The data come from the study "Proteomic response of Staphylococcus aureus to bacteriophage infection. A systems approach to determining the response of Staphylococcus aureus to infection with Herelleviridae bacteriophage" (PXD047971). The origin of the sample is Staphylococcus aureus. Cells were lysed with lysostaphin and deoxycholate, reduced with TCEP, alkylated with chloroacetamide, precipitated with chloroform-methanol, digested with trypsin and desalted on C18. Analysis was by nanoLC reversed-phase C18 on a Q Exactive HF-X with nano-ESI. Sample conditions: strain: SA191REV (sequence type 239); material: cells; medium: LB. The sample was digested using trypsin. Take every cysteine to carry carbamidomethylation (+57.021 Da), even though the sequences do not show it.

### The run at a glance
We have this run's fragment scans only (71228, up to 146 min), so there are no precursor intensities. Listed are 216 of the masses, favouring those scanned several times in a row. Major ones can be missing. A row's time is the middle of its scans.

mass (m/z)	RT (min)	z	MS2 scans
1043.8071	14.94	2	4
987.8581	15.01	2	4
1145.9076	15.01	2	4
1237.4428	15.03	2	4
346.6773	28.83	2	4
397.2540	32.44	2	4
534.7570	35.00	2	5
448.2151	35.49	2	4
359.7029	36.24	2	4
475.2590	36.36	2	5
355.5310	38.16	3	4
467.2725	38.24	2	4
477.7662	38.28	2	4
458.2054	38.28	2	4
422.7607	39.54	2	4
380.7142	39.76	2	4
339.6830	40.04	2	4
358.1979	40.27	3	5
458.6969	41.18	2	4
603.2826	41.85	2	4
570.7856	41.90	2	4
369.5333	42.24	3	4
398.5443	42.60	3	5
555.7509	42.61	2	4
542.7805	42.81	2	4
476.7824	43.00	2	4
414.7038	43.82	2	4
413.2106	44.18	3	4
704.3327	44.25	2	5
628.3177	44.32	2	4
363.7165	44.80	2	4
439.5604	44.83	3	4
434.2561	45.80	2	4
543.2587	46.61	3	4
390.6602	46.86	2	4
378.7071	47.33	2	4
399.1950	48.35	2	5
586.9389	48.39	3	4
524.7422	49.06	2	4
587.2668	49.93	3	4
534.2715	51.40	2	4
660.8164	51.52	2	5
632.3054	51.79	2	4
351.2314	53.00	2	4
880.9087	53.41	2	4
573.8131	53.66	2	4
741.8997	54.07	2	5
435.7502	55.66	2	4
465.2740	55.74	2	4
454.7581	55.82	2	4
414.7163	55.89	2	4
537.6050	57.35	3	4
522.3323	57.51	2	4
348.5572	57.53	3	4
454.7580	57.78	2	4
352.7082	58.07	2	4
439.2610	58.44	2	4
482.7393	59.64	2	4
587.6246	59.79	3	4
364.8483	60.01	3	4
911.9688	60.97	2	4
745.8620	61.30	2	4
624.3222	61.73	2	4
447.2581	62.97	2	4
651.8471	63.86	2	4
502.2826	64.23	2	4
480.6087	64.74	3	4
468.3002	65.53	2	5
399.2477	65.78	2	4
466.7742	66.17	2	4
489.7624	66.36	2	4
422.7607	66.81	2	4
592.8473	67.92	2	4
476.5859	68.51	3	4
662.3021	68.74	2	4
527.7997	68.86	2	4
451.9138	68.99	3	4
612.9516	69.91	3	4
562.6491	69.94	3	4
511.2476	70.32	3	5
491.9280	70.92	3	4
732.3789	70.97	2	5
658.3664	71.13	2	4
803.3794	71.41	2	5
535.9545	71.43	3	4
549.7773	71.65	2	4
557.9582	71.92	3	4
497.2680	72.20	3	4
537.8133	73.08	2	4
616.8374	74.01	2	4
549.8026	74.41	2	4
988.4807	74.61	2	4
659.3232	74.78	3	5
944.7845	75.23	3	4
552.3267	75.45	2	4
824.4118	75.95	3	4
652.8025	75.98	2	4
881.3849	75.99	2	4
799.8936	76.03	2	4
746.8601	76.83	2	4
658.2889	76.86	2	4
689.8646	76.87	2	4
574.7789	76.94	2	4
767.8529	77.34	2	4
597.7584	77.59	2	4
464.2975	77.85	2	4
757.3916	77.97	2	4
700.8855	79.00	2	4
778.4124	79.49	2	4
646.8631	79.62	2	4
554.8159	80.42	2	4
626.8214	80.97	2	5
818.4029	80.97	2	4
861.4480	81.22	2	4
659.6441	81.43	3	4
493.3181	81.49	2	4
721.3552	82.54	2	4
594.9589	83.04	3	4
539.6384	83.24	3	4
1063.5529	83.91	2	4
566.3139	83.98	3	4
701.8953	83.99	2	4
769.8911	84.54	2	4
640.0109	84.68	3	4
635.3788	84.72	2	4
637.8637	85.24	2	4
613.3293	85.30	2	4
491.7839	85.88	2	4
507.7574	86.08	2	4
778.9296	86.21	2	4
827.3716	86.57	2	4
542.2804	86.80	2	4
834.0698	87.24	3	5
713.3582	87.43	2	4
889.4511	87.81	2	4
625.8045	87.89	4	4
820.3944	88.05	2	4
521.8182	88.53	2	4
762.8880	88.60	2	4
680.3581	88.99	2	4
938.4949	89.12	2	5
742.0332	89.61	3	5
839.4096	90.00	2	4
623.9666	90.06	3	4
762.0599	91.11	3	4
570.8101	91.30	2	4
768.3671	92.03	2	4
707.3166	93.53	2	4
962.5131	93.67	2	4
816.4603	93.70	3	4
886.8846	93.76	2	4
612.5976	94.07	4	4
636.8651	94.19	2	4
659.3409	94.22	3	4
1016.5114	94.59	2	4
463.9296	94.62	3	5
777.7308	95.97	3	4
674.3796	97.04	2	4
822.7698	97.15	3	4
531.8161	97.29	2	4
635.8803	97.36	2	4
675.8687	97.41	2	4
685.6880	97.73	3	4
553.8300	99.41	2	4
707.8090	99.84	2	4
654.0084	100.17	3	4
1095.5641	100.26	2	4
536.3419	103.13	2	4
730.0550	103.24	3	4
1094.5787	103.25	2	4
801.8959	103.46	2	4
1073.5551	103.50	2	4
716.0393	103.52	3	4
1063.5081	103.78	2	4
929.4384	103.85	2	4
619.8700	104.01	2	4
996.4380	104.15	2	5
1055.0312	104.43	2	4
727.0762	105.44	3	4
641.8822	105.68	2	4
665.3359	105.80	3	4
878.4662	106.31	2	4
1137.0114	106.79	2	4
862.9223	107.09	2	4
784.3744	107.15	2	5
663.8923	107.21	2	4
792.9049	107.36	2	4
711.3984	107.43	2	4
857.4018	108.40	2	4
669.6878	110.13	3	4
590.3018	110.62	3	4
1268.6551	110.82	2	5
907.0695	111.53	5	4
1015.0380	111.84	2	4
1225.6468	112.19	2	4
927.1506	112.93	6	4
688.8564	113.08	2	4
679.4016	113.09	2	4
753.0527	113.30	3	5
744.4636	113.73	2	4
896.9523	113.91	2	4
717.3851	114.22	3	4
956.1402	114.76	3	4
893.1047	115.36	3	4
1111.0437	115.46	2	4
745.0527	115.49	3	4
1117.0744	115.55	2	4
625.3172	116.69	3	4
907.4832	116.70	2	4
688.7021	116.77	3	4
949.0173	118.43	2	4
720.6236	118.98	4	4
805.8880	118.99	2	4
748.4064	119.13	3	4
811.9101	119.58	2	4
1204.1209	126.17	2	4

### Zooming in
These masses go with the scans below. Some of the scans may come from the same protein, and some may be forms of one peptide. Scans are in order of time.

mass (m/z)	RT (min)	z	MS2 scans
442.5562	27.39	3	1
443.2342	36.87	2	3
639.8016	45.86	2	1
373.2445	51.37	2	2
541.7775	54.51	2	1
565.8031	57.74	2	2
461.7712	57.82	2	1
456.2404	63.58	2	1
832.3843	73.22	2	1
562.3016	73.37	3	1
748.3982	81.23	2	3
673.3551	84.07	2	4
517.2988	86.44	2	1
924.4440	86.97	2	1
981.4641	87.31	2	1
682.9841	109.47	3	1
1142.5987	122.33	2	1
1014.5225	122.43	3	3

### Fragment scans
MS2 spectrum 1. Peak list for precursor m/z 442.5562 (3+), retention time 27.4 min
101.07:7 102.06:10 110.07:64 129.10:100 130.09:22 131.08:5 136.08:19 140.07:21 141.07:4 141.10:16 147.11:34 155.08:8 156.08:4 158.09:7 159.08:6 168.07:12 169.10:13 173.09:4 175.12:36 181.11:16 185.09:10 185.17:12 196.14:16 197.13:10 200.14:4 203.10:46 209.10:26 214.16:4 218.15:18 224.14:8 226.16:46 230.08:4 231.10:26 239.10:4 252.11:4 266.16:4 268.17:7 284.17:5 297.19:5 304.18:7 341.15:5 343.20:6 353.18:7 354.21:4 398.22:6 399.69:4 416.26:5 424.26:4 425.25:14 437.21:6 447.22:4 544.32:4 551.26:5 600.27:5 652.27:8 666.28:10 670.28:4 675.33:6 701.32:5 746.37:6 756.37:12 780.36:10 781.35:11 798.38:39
Fragment matches:
m/z 102.06: immonium E
m/z 110.07: immonium H
m/z 129.10: y1-18
m/z 130.09: y1-17
m/z 147.11: y1
m/z 203.10: a2
m/z 231.10: b2
m/z 266.16: y2-18
m/z 284.17: y2
m/z 297.19: APK internal
m/z 398.22: y3
m/z 399.69: y7^2
m/z 600.27: y5
m/z 652.27: PTSDNH internal
m/z 701.32: y6
m/z 780.36: y7-18
m/z 781.35: y7-17
m/z 798.38: y7
Best hit: TEAPKPTSDNHK selected as M+1
Conf.: 99%

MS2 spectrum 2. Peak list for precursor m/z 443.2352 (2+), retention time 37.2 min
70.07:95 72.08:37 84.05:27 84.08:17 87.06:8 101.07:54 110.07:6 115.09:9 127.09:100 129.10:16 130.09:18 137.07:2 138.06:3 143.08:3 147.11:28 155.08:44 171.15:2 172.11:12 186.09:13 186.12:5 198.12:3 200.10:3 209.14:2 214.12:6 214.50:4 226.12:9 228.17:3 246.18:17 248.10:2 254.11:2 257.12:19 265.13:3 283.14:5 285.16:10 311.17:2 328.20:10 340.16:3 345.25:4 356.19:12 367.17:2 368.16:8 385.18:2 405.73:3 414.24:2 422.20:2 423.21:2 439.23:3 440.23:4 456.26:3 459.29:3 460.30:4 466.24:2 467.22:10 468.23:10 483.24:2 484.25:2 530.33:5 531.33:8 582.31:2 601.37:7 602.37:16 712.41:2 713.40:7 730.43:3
Fragment matches: none
Best hit: unidentified

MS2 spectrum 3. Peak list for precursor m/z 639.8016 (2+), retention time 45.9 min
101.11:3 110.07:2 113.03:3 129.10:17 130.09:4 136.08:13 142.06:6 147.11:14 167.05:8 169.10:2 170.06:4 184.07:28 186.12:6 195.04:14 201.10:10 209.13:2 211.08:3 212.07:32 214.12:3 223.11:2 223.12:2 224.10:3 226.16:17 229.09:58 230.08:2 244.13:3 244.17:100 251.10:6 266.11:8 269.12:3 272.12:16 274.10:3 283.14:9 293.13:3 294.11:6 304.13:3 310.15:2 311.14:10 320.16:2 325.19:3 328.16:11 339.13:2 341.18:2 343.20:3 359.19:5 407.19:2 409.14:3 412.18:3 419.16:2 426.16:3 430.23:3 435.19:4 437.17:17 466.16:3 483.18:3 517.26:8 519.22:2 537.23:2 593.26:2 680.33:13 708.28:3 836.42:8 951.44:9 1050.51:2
Fragment matches:
m/z 101.11: immonium K
m/z 129.10: y1-18
m/z 130.09: y1-17
m/z 136.08: immonium Y
m/z 147.11: y1
m/z 186.12: NV-28 internal
m/z 201.10: a2
m/z 211.08: b2-18
m/z 212.07: b2-17
m/z 214.12: NV internal
m/z 223.11: YS-28 internal
m/z 226.16: y2-18
m/z 229.09: b2
m/z 244.17: y2
m/z 251.10: YS internal
m/z 272.12: VDG internal
m/z 274.10: SAD internal
m/z 310.15: b3-18
m/z 311.14: b3-17
m/z 320.16: GVY internal
m/z 328.16: b3
m/z 341.18: y3-18
m/z 359.19: y3
m/z 407.19: GVYS internal
m/z 426.16: b4-17
m/z 430.23: y4
m/z 435.19: DGVY internal
m/z 437.17: YSAD internal
m/z 483.18: b5-17
m/z 517.26: y5
m/z 680.33: y6
m/z 836.42: y8
m/z 951.44: y9
m/z 1050.51: y10
Best hit: NNVDGVYSADPK
Conf.: 99%

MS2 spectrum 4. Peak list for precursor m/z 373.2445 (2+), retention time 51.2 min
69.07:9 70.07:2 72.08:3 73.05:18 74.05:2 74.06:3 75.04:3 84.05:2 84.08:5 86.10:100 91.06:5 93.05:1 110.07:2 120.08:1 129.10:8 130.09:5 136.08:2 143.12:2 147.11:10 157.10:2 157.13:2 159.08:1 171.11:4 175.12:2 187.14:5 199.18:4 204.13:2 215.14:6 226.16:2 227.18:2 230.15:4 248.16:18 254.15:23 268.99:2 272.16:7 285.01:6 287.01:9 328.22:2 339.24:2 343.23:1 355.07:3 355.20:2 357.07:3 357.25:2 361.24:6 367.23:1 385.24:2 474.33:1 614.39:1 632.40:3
Fragment matches:
m/z 74.06: immonium T
m/z 84.08: immonium K-17
m/z 86.10: immonium L/I
m/z 129.10: y1-18
m/z 130.09: y1-17
m/z 143.12: a2
m/z 147.11: y1
m/z 159.08: GT internal
m/z 171.11: b2
m/z 187.14: TL-28 internal
m/z 199.18: LI-28 internal
m/z 215.14: TL internal
m/z 227.18: LI internal
m/z 230.15: y2-18
m/z 248.16: y2
m/z 254.15: b3-18
m/z 272.16: b3
m/z 328.22: TLI internal
m/z 343.23: y3-18
m/z 357.25: a4
m/z 361.24: y3
m/z 367.23: b4-18
m/z 385.24: b4
m/z 474.33: y4
m/z 614.39: y6-18
m/z 632.40: y6
Best hit: IGTLITK
Conf.: 99%

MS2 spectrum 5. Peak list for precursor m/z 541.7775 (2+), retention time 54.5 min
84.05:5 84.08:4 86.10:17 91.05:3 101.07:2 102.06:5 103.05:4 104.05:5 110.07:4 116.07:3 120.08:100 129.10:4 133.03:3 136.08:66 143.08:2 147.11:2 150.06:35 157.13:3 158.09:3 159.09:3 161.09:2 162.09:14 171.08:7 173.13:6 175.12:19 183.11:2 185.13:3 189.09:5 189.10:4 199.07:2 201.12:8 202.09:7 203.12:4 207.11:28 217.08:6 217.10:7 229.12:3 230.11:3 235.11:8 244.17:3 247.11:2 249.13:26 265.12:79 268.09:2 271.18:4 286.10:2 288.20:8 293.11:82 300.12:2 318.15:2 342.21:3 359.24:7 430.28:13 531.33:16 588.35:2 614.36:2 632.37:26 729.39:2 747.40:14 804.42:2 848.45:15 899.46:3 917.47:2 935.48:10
Fragment matches:
m/z 86.10: immonium L/I
m/z 120.08: immonium F
m/z 143.08: AA internal
m/z 157.13: AL-28 internal
m/z 158.09: y1-17
m/z 161.09: ST-28 internal
m/z 171.08: ST-18 internal
m/z 175.12: y1
m/z 185.13: AL internal
m/z 189.09: ST internal
m/z 199.07: TD-18 internal
m/z 207.11: a2
m/z 217.08: TD internal
m/z 217.10: b2-18
m/z 235.11: b2
m/z 271.18: y2-17
m/z 288.20: y2
m/z 318.15: b3-18
m/z 342.21: y3-17
m/z 359.24: y3
m/z 430.28: y4
m/z 531.33: y5
m/z 614.36: y6-18
m/z 632.37: y6
m/z 729.39: y7-18
m/z 747.40: y7
m/z 848.45: y8
m/z 917.47: y9-18
m/z 935.48: y9
Best hit: FSTDTTAALR
Conf.: 99%

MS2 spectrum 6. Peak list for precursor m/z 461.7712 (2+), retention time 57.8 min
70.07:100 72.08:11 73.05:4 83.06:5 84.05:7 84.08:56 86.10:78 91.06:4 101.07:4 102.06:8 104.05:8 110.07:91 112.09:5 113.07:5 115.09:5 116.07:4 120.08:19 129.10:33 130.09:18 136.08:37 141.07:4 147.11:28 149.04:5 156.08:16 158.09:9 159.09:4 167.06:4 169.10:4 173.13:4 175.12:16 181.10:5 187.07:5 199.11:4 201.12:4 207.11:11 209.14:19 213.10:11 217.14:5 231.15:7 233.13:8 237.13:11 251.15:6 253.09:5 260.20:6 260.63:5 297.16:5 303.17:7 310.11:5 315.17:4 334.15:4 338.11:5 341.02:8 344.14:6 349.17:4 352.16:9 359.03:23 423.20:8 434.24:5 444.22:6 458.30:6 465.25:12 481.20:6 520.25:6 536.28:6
Fragment matches:
m/z 70.07: immonium P
m/z 72.08: immonium V
m/z 84.08: immonium K-17
m/z 86.10: immonium L/I
m/z 110.07: immonium H
m/z 129.10: y1-18
m/z 130.09: y1-17
m/z 147.11: y1
m/z 181.10: PT-18 internal
m/z 199.11: PT internal
m/z 209.14: a2
m/z 233.13: b4^2
m/z 237.13: b2
m/z 260.20: y2
m/z 334.15: b3-18
m/z 352.16: b3
m/z 458.30: y4
m/z 465.25: b4
Best hit: HVDLPTLK
Conf.: 99%

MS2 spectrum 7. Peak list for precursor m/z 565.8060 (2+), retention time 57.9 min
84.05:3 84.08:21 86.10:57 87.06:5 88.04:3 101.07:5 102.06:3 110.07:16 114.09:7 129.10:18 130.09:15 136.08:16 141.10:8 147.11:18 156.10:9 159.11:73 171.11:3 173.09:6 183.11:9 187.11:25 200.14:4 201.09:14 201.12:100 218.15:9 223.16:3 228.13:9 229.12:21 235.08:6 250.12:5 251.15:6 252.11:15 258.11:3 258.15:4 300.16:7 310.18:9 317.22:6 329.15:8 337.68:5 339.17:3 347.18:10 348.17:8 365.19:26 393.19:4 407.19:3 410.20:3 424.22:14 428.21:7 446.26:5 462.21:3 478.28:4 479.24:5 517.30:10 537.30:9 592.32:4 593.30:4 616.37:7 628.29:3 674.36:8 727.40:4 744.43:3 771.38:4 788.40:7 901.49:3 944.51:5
Fragment matches:
m/z 84.05: immonium E-18
m/z 84.08: immonium K-17
m/z 101.07: immonium Q
m/z 102.06: immonium E
m/z 129.10: y1-18
m/z 130.09: y1-17
m/z 147.11: y1
m/z 159.11: a2
m/z 187.11: b2
m/z 200.14: y2-18
m/z 201.12: y2-17
m/z 218.15: y2
m/z 258.15: b3
m/z 300.16: VAE internal
m/z 317.22: y3
m/z 329.15: AEQ internal
m/z 428.21: VAEQ internal
m/z 446.26: y4
m/z 517.30: y5
m/z 616.37: y6
m/z 727.40: y7-17
m/z 744.43: y7
m/z 944.51: y9
Best hit: SVAEQVAEVAK
Conf.: 99%
Apparently also in the isolation window: DIINHLNYK, 2+, precursor 565.30. Ions: b2 229.12, y2 310.18, y3 424.22, y4 537.30, b5 593.30, y5 674.36, y6 788.40, y7 901.49

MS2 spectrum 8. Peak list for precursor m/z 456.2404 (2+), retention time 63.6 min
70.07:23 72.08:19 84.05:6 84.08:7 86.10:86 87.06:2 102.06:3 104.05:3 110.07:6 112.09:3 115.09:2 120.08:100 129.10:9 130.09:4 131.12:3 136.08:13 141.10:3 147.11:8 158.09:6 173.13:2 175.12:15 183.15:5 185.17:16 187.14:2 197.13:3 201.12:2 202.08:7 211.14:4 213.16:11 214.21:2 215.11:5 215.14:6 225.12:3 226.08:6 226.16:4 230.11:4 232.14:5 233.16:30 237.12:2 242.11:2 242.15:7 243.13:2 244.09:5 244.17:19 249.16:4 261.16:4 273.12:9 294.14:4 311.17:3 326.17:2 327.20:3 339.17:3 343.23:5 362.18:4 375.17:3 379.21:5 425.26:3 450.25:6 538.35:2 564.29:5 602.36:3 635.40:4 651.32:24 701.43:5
Fragment matches:
m/z 86.10: immonium L/I
m/z 87.06: immonium N
m/z 112.09: immonium R-17
m/z 120.08: immonium F
m/z 158.09: y1-17
m/z 173.13: LS-28 internal
m/z 175.12: y1
m/z 201.12: LS internal
m/z 202.08: SN internal
m/z 215.11: y2-17
m/z 232.14: y2
m/z 233.16: a2
m/z 261.16: b2
m/z 273.12: SNA internal
m/z 362.18: y3-17
m/z 379.21: y3
m/z 450.25: y4
m/z 564.29: y5
m/z 651.32: y6
Best hit: FLSNAFGR
Conf.: 99%

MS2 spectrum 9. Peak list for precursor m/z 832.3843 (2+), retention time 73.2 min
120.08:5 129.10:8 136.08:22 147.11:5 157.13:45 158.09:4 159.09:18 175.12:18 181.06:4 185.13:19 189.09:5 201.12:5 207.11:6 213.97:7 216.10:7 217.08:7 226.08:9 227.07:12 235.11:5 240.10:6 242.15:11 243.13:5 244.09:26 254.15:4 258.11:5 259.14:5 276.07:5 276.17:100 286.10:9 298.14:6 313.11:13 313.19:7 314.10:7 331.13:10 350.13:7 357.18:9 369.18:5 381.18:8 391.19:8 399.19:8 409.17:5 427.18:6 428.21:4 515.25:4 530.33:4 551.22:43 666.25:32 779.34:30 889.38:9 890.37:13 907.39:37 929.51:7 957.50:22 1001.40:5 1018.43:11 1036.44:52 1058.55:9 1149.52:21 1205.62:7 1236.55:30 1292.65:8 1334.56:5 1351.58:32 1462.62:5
Fragment matches:
m/z 157.13: a2
m/z 158.09: y1-17
m/z 175.12: y1
m/z 185.13: b2
m/z 189.09: DT-28 internal
m/z 201.12: SL internal
m/z 216.10: QD-28 internal
m/z 217.08: DT internal
m/z 240.10: EQ-18 internal
m/z 242.15: LQ internal
m/z 243.13: LE internal
m/z 244.09: QD internal
m/z 258.11: EQ internal
m/z 259.14: y2-17
m/z 276.07: DC internal
m/z 276.17: y2
m/z 313.11: QDS-18 internal
m/z 313.19: b3
m/z 331.13: QDS internal
m/z 357.18: LQD internal
m/z 391.19: y3
m/z 428.21: b4
m/z 515.25: b5
m/z 551.22: y4
m/z 666.25: y5
m/z 779.34: y6
m/z 889.38: y7-18
m/z 890.37: y7-17
m/z 907.39: y7
m/z 1018.43: y8-18
m/z 1036.44: y8
m/z 1149.52: y9
m/z 1236.55: y10
m/z 1334.56: y11-17
m/z 1351.58: y11
m/z 1462.62: y12-17
Best hit: ALQDSLEQLDCDTR
Conf.: 99%

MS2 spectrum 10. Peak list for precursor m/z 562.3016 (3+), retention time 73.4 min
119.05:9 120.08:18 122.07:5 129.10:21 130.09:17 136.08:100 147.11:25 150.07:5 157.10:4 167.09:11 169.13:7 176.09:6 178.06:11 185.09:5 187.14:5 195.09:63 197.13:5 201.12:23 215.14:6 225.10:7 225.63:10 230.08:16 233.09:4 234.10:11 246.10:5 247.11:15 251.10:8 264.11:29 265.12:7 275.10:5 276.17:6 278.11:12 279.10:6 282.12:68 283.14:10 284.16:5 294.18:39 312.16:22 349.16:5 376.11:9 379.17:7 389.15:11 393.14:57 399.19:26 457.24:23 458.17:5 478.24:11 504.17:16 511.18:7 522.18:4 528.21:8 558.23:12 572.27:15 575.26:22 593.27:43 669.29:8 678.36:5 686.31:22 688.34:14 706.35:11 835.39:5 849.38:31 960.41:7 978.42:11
Fragment matches: none
Best hit: unassigned

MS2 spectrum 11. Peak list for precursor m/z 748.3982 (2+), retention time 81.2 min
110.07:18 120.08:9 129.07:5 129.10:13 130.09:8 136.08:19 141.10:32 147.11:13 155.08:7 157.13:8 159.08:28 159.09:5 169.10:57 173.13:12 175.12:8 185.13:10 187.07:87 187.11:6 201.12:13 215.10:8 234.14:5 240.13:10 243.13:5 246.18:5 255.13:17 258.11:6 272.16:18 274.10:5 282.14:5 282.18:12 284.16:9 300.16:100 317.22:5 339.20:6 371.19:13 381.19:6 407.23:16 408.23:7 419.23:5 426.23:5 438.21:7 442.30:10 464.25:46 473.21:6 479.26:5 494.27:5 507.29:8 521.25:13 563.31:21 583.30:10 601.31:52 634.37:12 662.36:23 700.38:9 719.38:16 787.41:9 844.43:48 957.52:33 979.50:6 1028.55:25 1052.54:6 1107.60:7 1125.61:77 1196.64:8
Fragment matches: none
Best hit: unidentified

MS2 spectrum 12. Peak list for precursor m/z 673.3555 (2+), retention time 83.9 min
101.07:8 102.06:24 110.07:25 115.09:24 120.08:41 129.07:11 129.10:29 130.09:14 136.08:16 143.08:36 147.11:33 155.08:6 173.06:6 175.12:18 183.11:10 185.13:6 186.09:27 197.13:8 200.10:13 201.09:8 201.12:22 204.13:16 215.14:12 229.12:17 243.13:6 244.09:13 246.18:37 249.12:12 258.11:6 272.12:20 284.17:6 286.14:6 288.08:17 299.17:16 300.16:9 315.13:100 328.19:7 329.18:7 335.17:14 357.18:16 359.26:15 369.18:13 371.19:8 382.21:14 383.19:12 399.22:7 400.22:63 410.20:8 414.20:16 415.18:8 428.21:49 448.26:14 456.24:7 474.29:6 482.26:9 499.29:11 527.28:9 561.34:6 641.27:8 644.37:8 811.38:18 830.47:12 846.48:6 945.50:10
Fragment matches:
m/z 102.06: immonium E
m/z 115.09: a2
m/z 129.10: y1-18
m/z 130.09: y1-17
m/z 143.08: b2
m/z 147.11: y1
m/z 204.13: y2
m/z 272.12: b3
m/z 335.17: y3
m/z 371.19: b4
m/z 448.26: y4
m/z 561.34: y5
m/z 846.48: y8
Best hit: AAEVEADVILMGK
Conf.: 99%

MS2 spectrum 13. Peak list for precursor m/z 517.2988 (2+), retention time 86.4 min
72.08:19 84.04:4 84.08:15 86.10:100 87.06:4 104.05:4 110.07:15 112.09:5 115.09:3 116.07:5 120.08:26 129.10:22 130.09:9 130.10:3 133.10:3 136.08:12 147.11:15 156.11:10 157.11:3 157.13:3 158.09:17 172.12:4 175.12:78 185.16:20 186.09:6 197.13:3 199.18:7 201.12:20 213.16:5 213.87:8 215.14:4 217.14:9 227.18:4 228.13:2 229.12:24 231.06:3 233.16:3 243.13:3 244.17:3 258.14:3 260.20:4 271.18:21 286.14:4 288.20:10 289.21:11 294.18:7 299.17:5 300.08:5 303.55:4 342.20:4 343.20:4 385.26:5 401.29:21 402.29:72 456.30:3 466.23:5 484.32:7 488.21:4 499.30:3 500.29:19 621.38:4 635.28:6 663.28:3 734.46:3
Fragment matches:
m/z 72.08: immonium V
m/z 84.04: immonium E-18
m/z 84.08: immonium K-17
m/z 86.10: immonium L/I
m/z 120.08: immonium F
m/z 129.10: y1-18
m/z 130.09: y1-17
m/z 147.11: y1
m/z 185.16: a2
m/z 213.16: b2
m/z 286.14: LGD internal
m/z 294.18: y2
m/z 342.20: b3
m/z 466.23: y4
Best hit: LVEILGDFK
Conf.: 99%

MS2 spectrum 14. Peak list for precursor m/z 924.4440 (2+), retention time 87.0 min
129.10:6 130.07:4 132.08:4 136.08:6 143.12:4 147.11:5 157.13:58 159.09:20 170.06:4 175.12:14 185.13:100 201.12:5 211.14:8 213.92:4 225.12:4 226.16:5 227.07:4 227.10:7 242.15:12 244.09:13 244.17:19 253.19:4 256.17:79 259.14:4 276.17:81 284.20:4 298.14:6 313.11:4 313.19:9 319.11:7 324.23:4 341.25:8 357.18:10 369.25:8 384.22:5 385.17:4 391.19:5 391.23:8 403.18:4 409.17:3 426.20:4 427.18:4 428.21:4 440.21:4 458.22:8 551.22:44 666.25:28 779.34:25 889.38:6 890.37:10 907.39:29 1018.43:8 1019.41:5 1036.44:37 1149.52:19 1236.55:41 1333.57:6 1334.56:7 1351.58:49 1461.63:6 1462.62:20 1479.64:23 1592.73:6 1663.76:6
Against scan 9, the neutral mass is about 184.12 Da heavier. Shared peaks include that scan's y4, y5, y6, y7, y8, y9, y10 and y11.
Fragment matches:
m/z 157.13: a2
m/z 175.12: y1
m/z 185.13: b2
m/z 201.12: SL internal
m/z 242.15: LQ internal
m/z 244.09: QD internal
m/z 256.17: b3
m/z 259.14: y2-17
m/z 276.17: y2
m/z 313.19: ALQ internal
m/z 341.25: a4
m/z 357.18: LQD internal
m/z 369.25: b4
m/z 391.19: y3
m/z 428.21: ALQD internal
m/z 458.22: SLEQ internal
m/z 551.22: y4
m/z 666.25: y5
m/z 779.34: y6
m/z 889.38: y7-18
m/z 890.37: y7-17
m/z 907.39: y7
m/z 1018.43: y8-18
m/z 1019.41: y8-17
m/z 1036.44: y8
m/z 1149.52: y9
m/z 1236.55: y10
m/z 1333.57: y11-18
m/z 1334.56: y11-17
m/z 1351.58: y11
m/z 1461.63: y12-18
m/z 1462.62: y12-17
m/z 1479.64: y12
m/z 1592.73: y13
m/z 1663.76: y14
Best hit: ALALQDSLEQLDCDTR
Conf.: 99%

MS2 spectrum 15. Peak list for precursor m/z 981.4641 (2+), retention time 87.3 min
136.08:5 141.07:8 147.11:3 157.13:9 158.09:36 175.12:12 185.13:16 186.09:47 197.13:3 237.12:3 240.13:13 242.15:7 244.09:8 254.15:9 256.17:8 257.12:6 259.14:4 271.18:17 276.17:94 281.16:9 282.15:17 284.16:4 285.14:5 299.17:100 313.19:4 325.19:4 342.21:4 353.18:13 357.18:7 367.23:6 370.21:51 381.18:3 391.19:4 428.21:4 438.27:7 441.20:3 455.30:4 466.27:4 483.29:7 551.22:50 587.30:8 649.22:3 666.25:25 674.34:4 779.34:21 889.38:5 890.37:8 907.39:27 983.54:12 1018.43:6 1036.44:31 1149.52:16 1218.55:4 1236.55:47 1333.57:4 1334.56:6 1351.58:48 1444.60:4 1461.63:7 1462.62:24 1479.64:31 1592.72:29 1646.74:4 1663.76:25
Compared with scan 14, the neutral mass is about 114.04 Da heavier. Recurring here: scan 14's y7, y8, y9, y10, y11, y12, y13 and y14. Shifted by that mass: scan 14's b2 to 299.17 (b3 here), b3 to 370.21 (b4 here), b4 to 483.29 (b5 here).
Fragment matches:
m/z 157.13: AL-28 internal
m/z 158.09: a2
m/z 175.12: y1
m/z 185.13: AL internal
m/z 186.09: b2
m/z 242.15: LQ internal
m/z 244.09: QD internal
m/z 256.17: ALA internal
m/z 259.14: y2-17
m/z 271.18: a3
m/z 276.17: y2
m/z 281.16: b3-18
m/z 282.15: b3-17
m/z 299.17: b3
m/z 313.19: ALQ internal
m/z 342.21: a4
m/z 353.18: b4-17
m/z 357.18: LQD internal
m/z 370.21: b4
m/z 391.19: y3
m/z 428.21: ALQD internal
m/z 455.30: a5
m/z 466.27: b5-17
m/z 483.29: b5
m/z 551.22: y4
m/z 649.22: y5-17
m/z 666.25: y5
m/z 779.34: y6
m/z 889.38: y7-18
m/z 890.37: y7-17
m/z 907.39: y7
m/z 1018.43: y8-18
m/z 1036.44: y8
m/z 1149.52: y9
m/z 1218.55: y10-18
m/z 1236.55: y10
m/z 1333.57: y11-18
m/z 1334.56: y11-17
m/z 1351.58: y11
m/z 1461.63: y12-18
m/z 1462.62: y12-17
m/z 1479.64: y12
m/z 1592.72: y13
m/z 1646.74: y14-17
m/z 1663.76: y14
Best hit: NALALQDSLEQLDCDTR
Conf.: 99%

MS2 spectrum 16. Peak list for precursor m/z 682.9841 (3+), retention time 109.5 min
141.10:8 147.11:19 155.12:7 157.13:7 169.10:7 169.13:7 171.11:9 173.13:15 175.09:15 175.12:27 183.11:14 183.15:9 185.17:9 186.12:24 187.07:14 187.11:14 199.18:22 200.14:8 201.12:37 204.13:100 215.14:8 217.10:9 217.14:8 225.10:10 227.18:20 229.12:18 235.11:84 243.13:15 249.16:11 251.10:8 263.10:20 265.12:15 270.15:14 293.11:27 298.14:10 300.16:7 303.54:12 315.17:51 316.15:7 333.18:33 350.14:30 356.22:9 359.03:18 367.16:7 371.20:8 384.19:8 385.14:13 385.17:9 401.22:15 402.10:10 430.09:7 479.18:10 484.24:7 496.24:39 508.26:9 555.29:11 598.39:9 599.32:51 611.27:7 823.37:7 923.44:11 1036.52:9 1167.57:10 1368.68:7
Fragment matches: none
Best hit: no peptide assigned

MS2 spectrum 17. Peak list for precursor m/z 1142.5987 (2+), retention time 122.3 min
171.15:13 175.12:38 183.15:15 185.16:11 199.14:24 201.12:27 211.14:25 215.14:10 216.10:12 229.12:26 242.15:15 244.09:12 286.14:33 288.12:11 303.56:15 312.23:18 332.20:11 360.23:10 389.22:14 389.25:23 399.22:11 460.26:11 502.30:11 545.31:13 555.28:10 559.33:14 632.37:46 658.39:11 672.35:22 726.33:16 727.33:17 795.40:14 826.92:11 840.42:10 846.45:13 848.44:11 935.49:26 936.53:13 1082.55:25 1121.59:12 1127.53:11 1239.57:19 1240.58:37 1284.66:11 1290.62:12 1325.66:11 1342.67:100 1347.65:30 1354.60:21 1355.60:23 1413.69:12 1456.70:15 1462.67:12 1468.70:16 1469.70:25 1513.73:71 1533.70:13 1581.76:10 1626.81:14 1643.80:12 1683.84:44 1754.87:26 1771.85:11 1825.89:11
Relative to scan 5, the neutral mass is about 1201.64 Da heavier. Recurring here: that scan's y1, y6, y8 and y9.
Fragment matches:
m/z 171.15: a2
m/z 175.12: y1
m/z 199.14: b2
m/z 242.15: AGI internal
m/z 312.23: b3
m/z 332.20: IFA internal
m/z 360.23: VIF internal
m/z 632.37: y6
m/z 658.39: b7
m/z 848.44: y8
m/z 935.49: y9
m/z 1082.55: y10
m/z 1342.67: y12
m/z 1456.70: y13
m/z 1513.73: y14
m/z 1626.81: y15
m/z 1683.84: y16
m/z 1754.87: y17
m/z 1825.89: y18
Best hit: VVIFAAGIGNPYFSTDTTAALR
Conf.: 99%

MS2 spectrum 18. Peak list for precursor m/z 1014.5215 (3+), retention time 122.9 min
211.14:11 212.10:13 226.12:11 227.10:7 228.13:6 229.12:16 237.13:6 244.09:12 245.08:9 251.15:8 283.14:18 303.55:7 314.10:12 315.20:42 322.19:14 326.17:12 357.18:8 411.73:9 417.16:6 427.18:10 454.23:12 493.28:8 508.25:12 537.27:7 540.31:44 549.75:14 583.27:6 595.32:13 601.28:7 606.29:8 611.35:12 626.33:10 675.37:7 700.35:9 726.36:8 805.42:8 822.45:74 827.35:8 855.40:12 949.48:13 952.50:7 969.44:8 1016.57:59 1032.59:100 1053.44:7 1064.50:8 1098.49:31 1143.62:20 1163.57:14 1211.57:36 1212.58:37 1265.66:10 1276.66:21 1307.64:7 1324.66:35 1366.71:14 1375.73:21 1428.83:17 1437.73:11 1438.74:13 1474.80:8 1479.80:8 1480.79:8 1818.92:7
Fragment matches: none
Best hit: unidentified
A peptide near this m/z would explain some peaks: VHETDTGSPEVQIAVLTAEINAVNEHLR, 3+, precursor 1014.86. Ions: b2 237.13, b8 827.35, b10 1053.44, y11 1265.66, y12 1366.71, y13 1479.80

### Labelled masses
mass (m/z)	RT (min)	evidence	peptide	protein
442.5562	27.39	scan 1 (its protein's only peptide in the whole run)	TEAPKPTSDNHK selected as M+1	accB (rests on one peptide)
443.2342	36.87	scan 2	unassigned	-
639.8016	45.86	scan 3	NNVDGVYSADPK	pyrH
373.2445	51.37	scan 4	IGTLITK	pyrH
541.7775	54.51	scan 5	FSTDTTAALR	pyrH
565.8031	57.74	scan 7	SVAEQVAEVAK	pyrH
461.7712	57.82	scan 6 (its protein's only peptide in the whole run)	HVDLPTLK	Branched-chain amino acid transport system II carrier protein (A0A6K8UXW7) (rests on one peptide)
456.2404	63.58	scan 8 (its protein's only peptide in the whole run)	FLSNAFGR	MW1603 protein (D7URR7) (rests on one peptide)
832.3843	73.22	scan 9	ALQDSLEQLDCDTR	pyrH
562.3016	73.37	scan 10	unassigned	-
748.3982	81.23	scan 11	unassigned	-
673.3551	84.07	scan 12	AAEVEADVILMGK	pyrH
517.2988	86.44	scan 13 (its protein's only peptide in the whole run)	LVEILGDFK	nrdD (rests on one peptide)
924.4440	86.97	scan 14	ALALQDSLEQLDCDTR	pyrH
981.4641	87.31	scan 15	NALALQDSLEQLDCDTR	pyrH
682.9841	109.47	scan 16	unassigned	-
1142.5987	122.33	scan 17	VVIFAAGIGNPYFSTDTTAALR	pyrH
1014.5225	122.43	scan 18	unassigned	-

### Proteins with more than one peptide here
- Scans 3, 4, 5, 7, 9, 12, 14, 15 and 17: 9 peptides of Uridylate kinase (pyrH, P65935). These scans cover residues 34-44, 85-101, 129-175 and 234-240 of its 240 residues.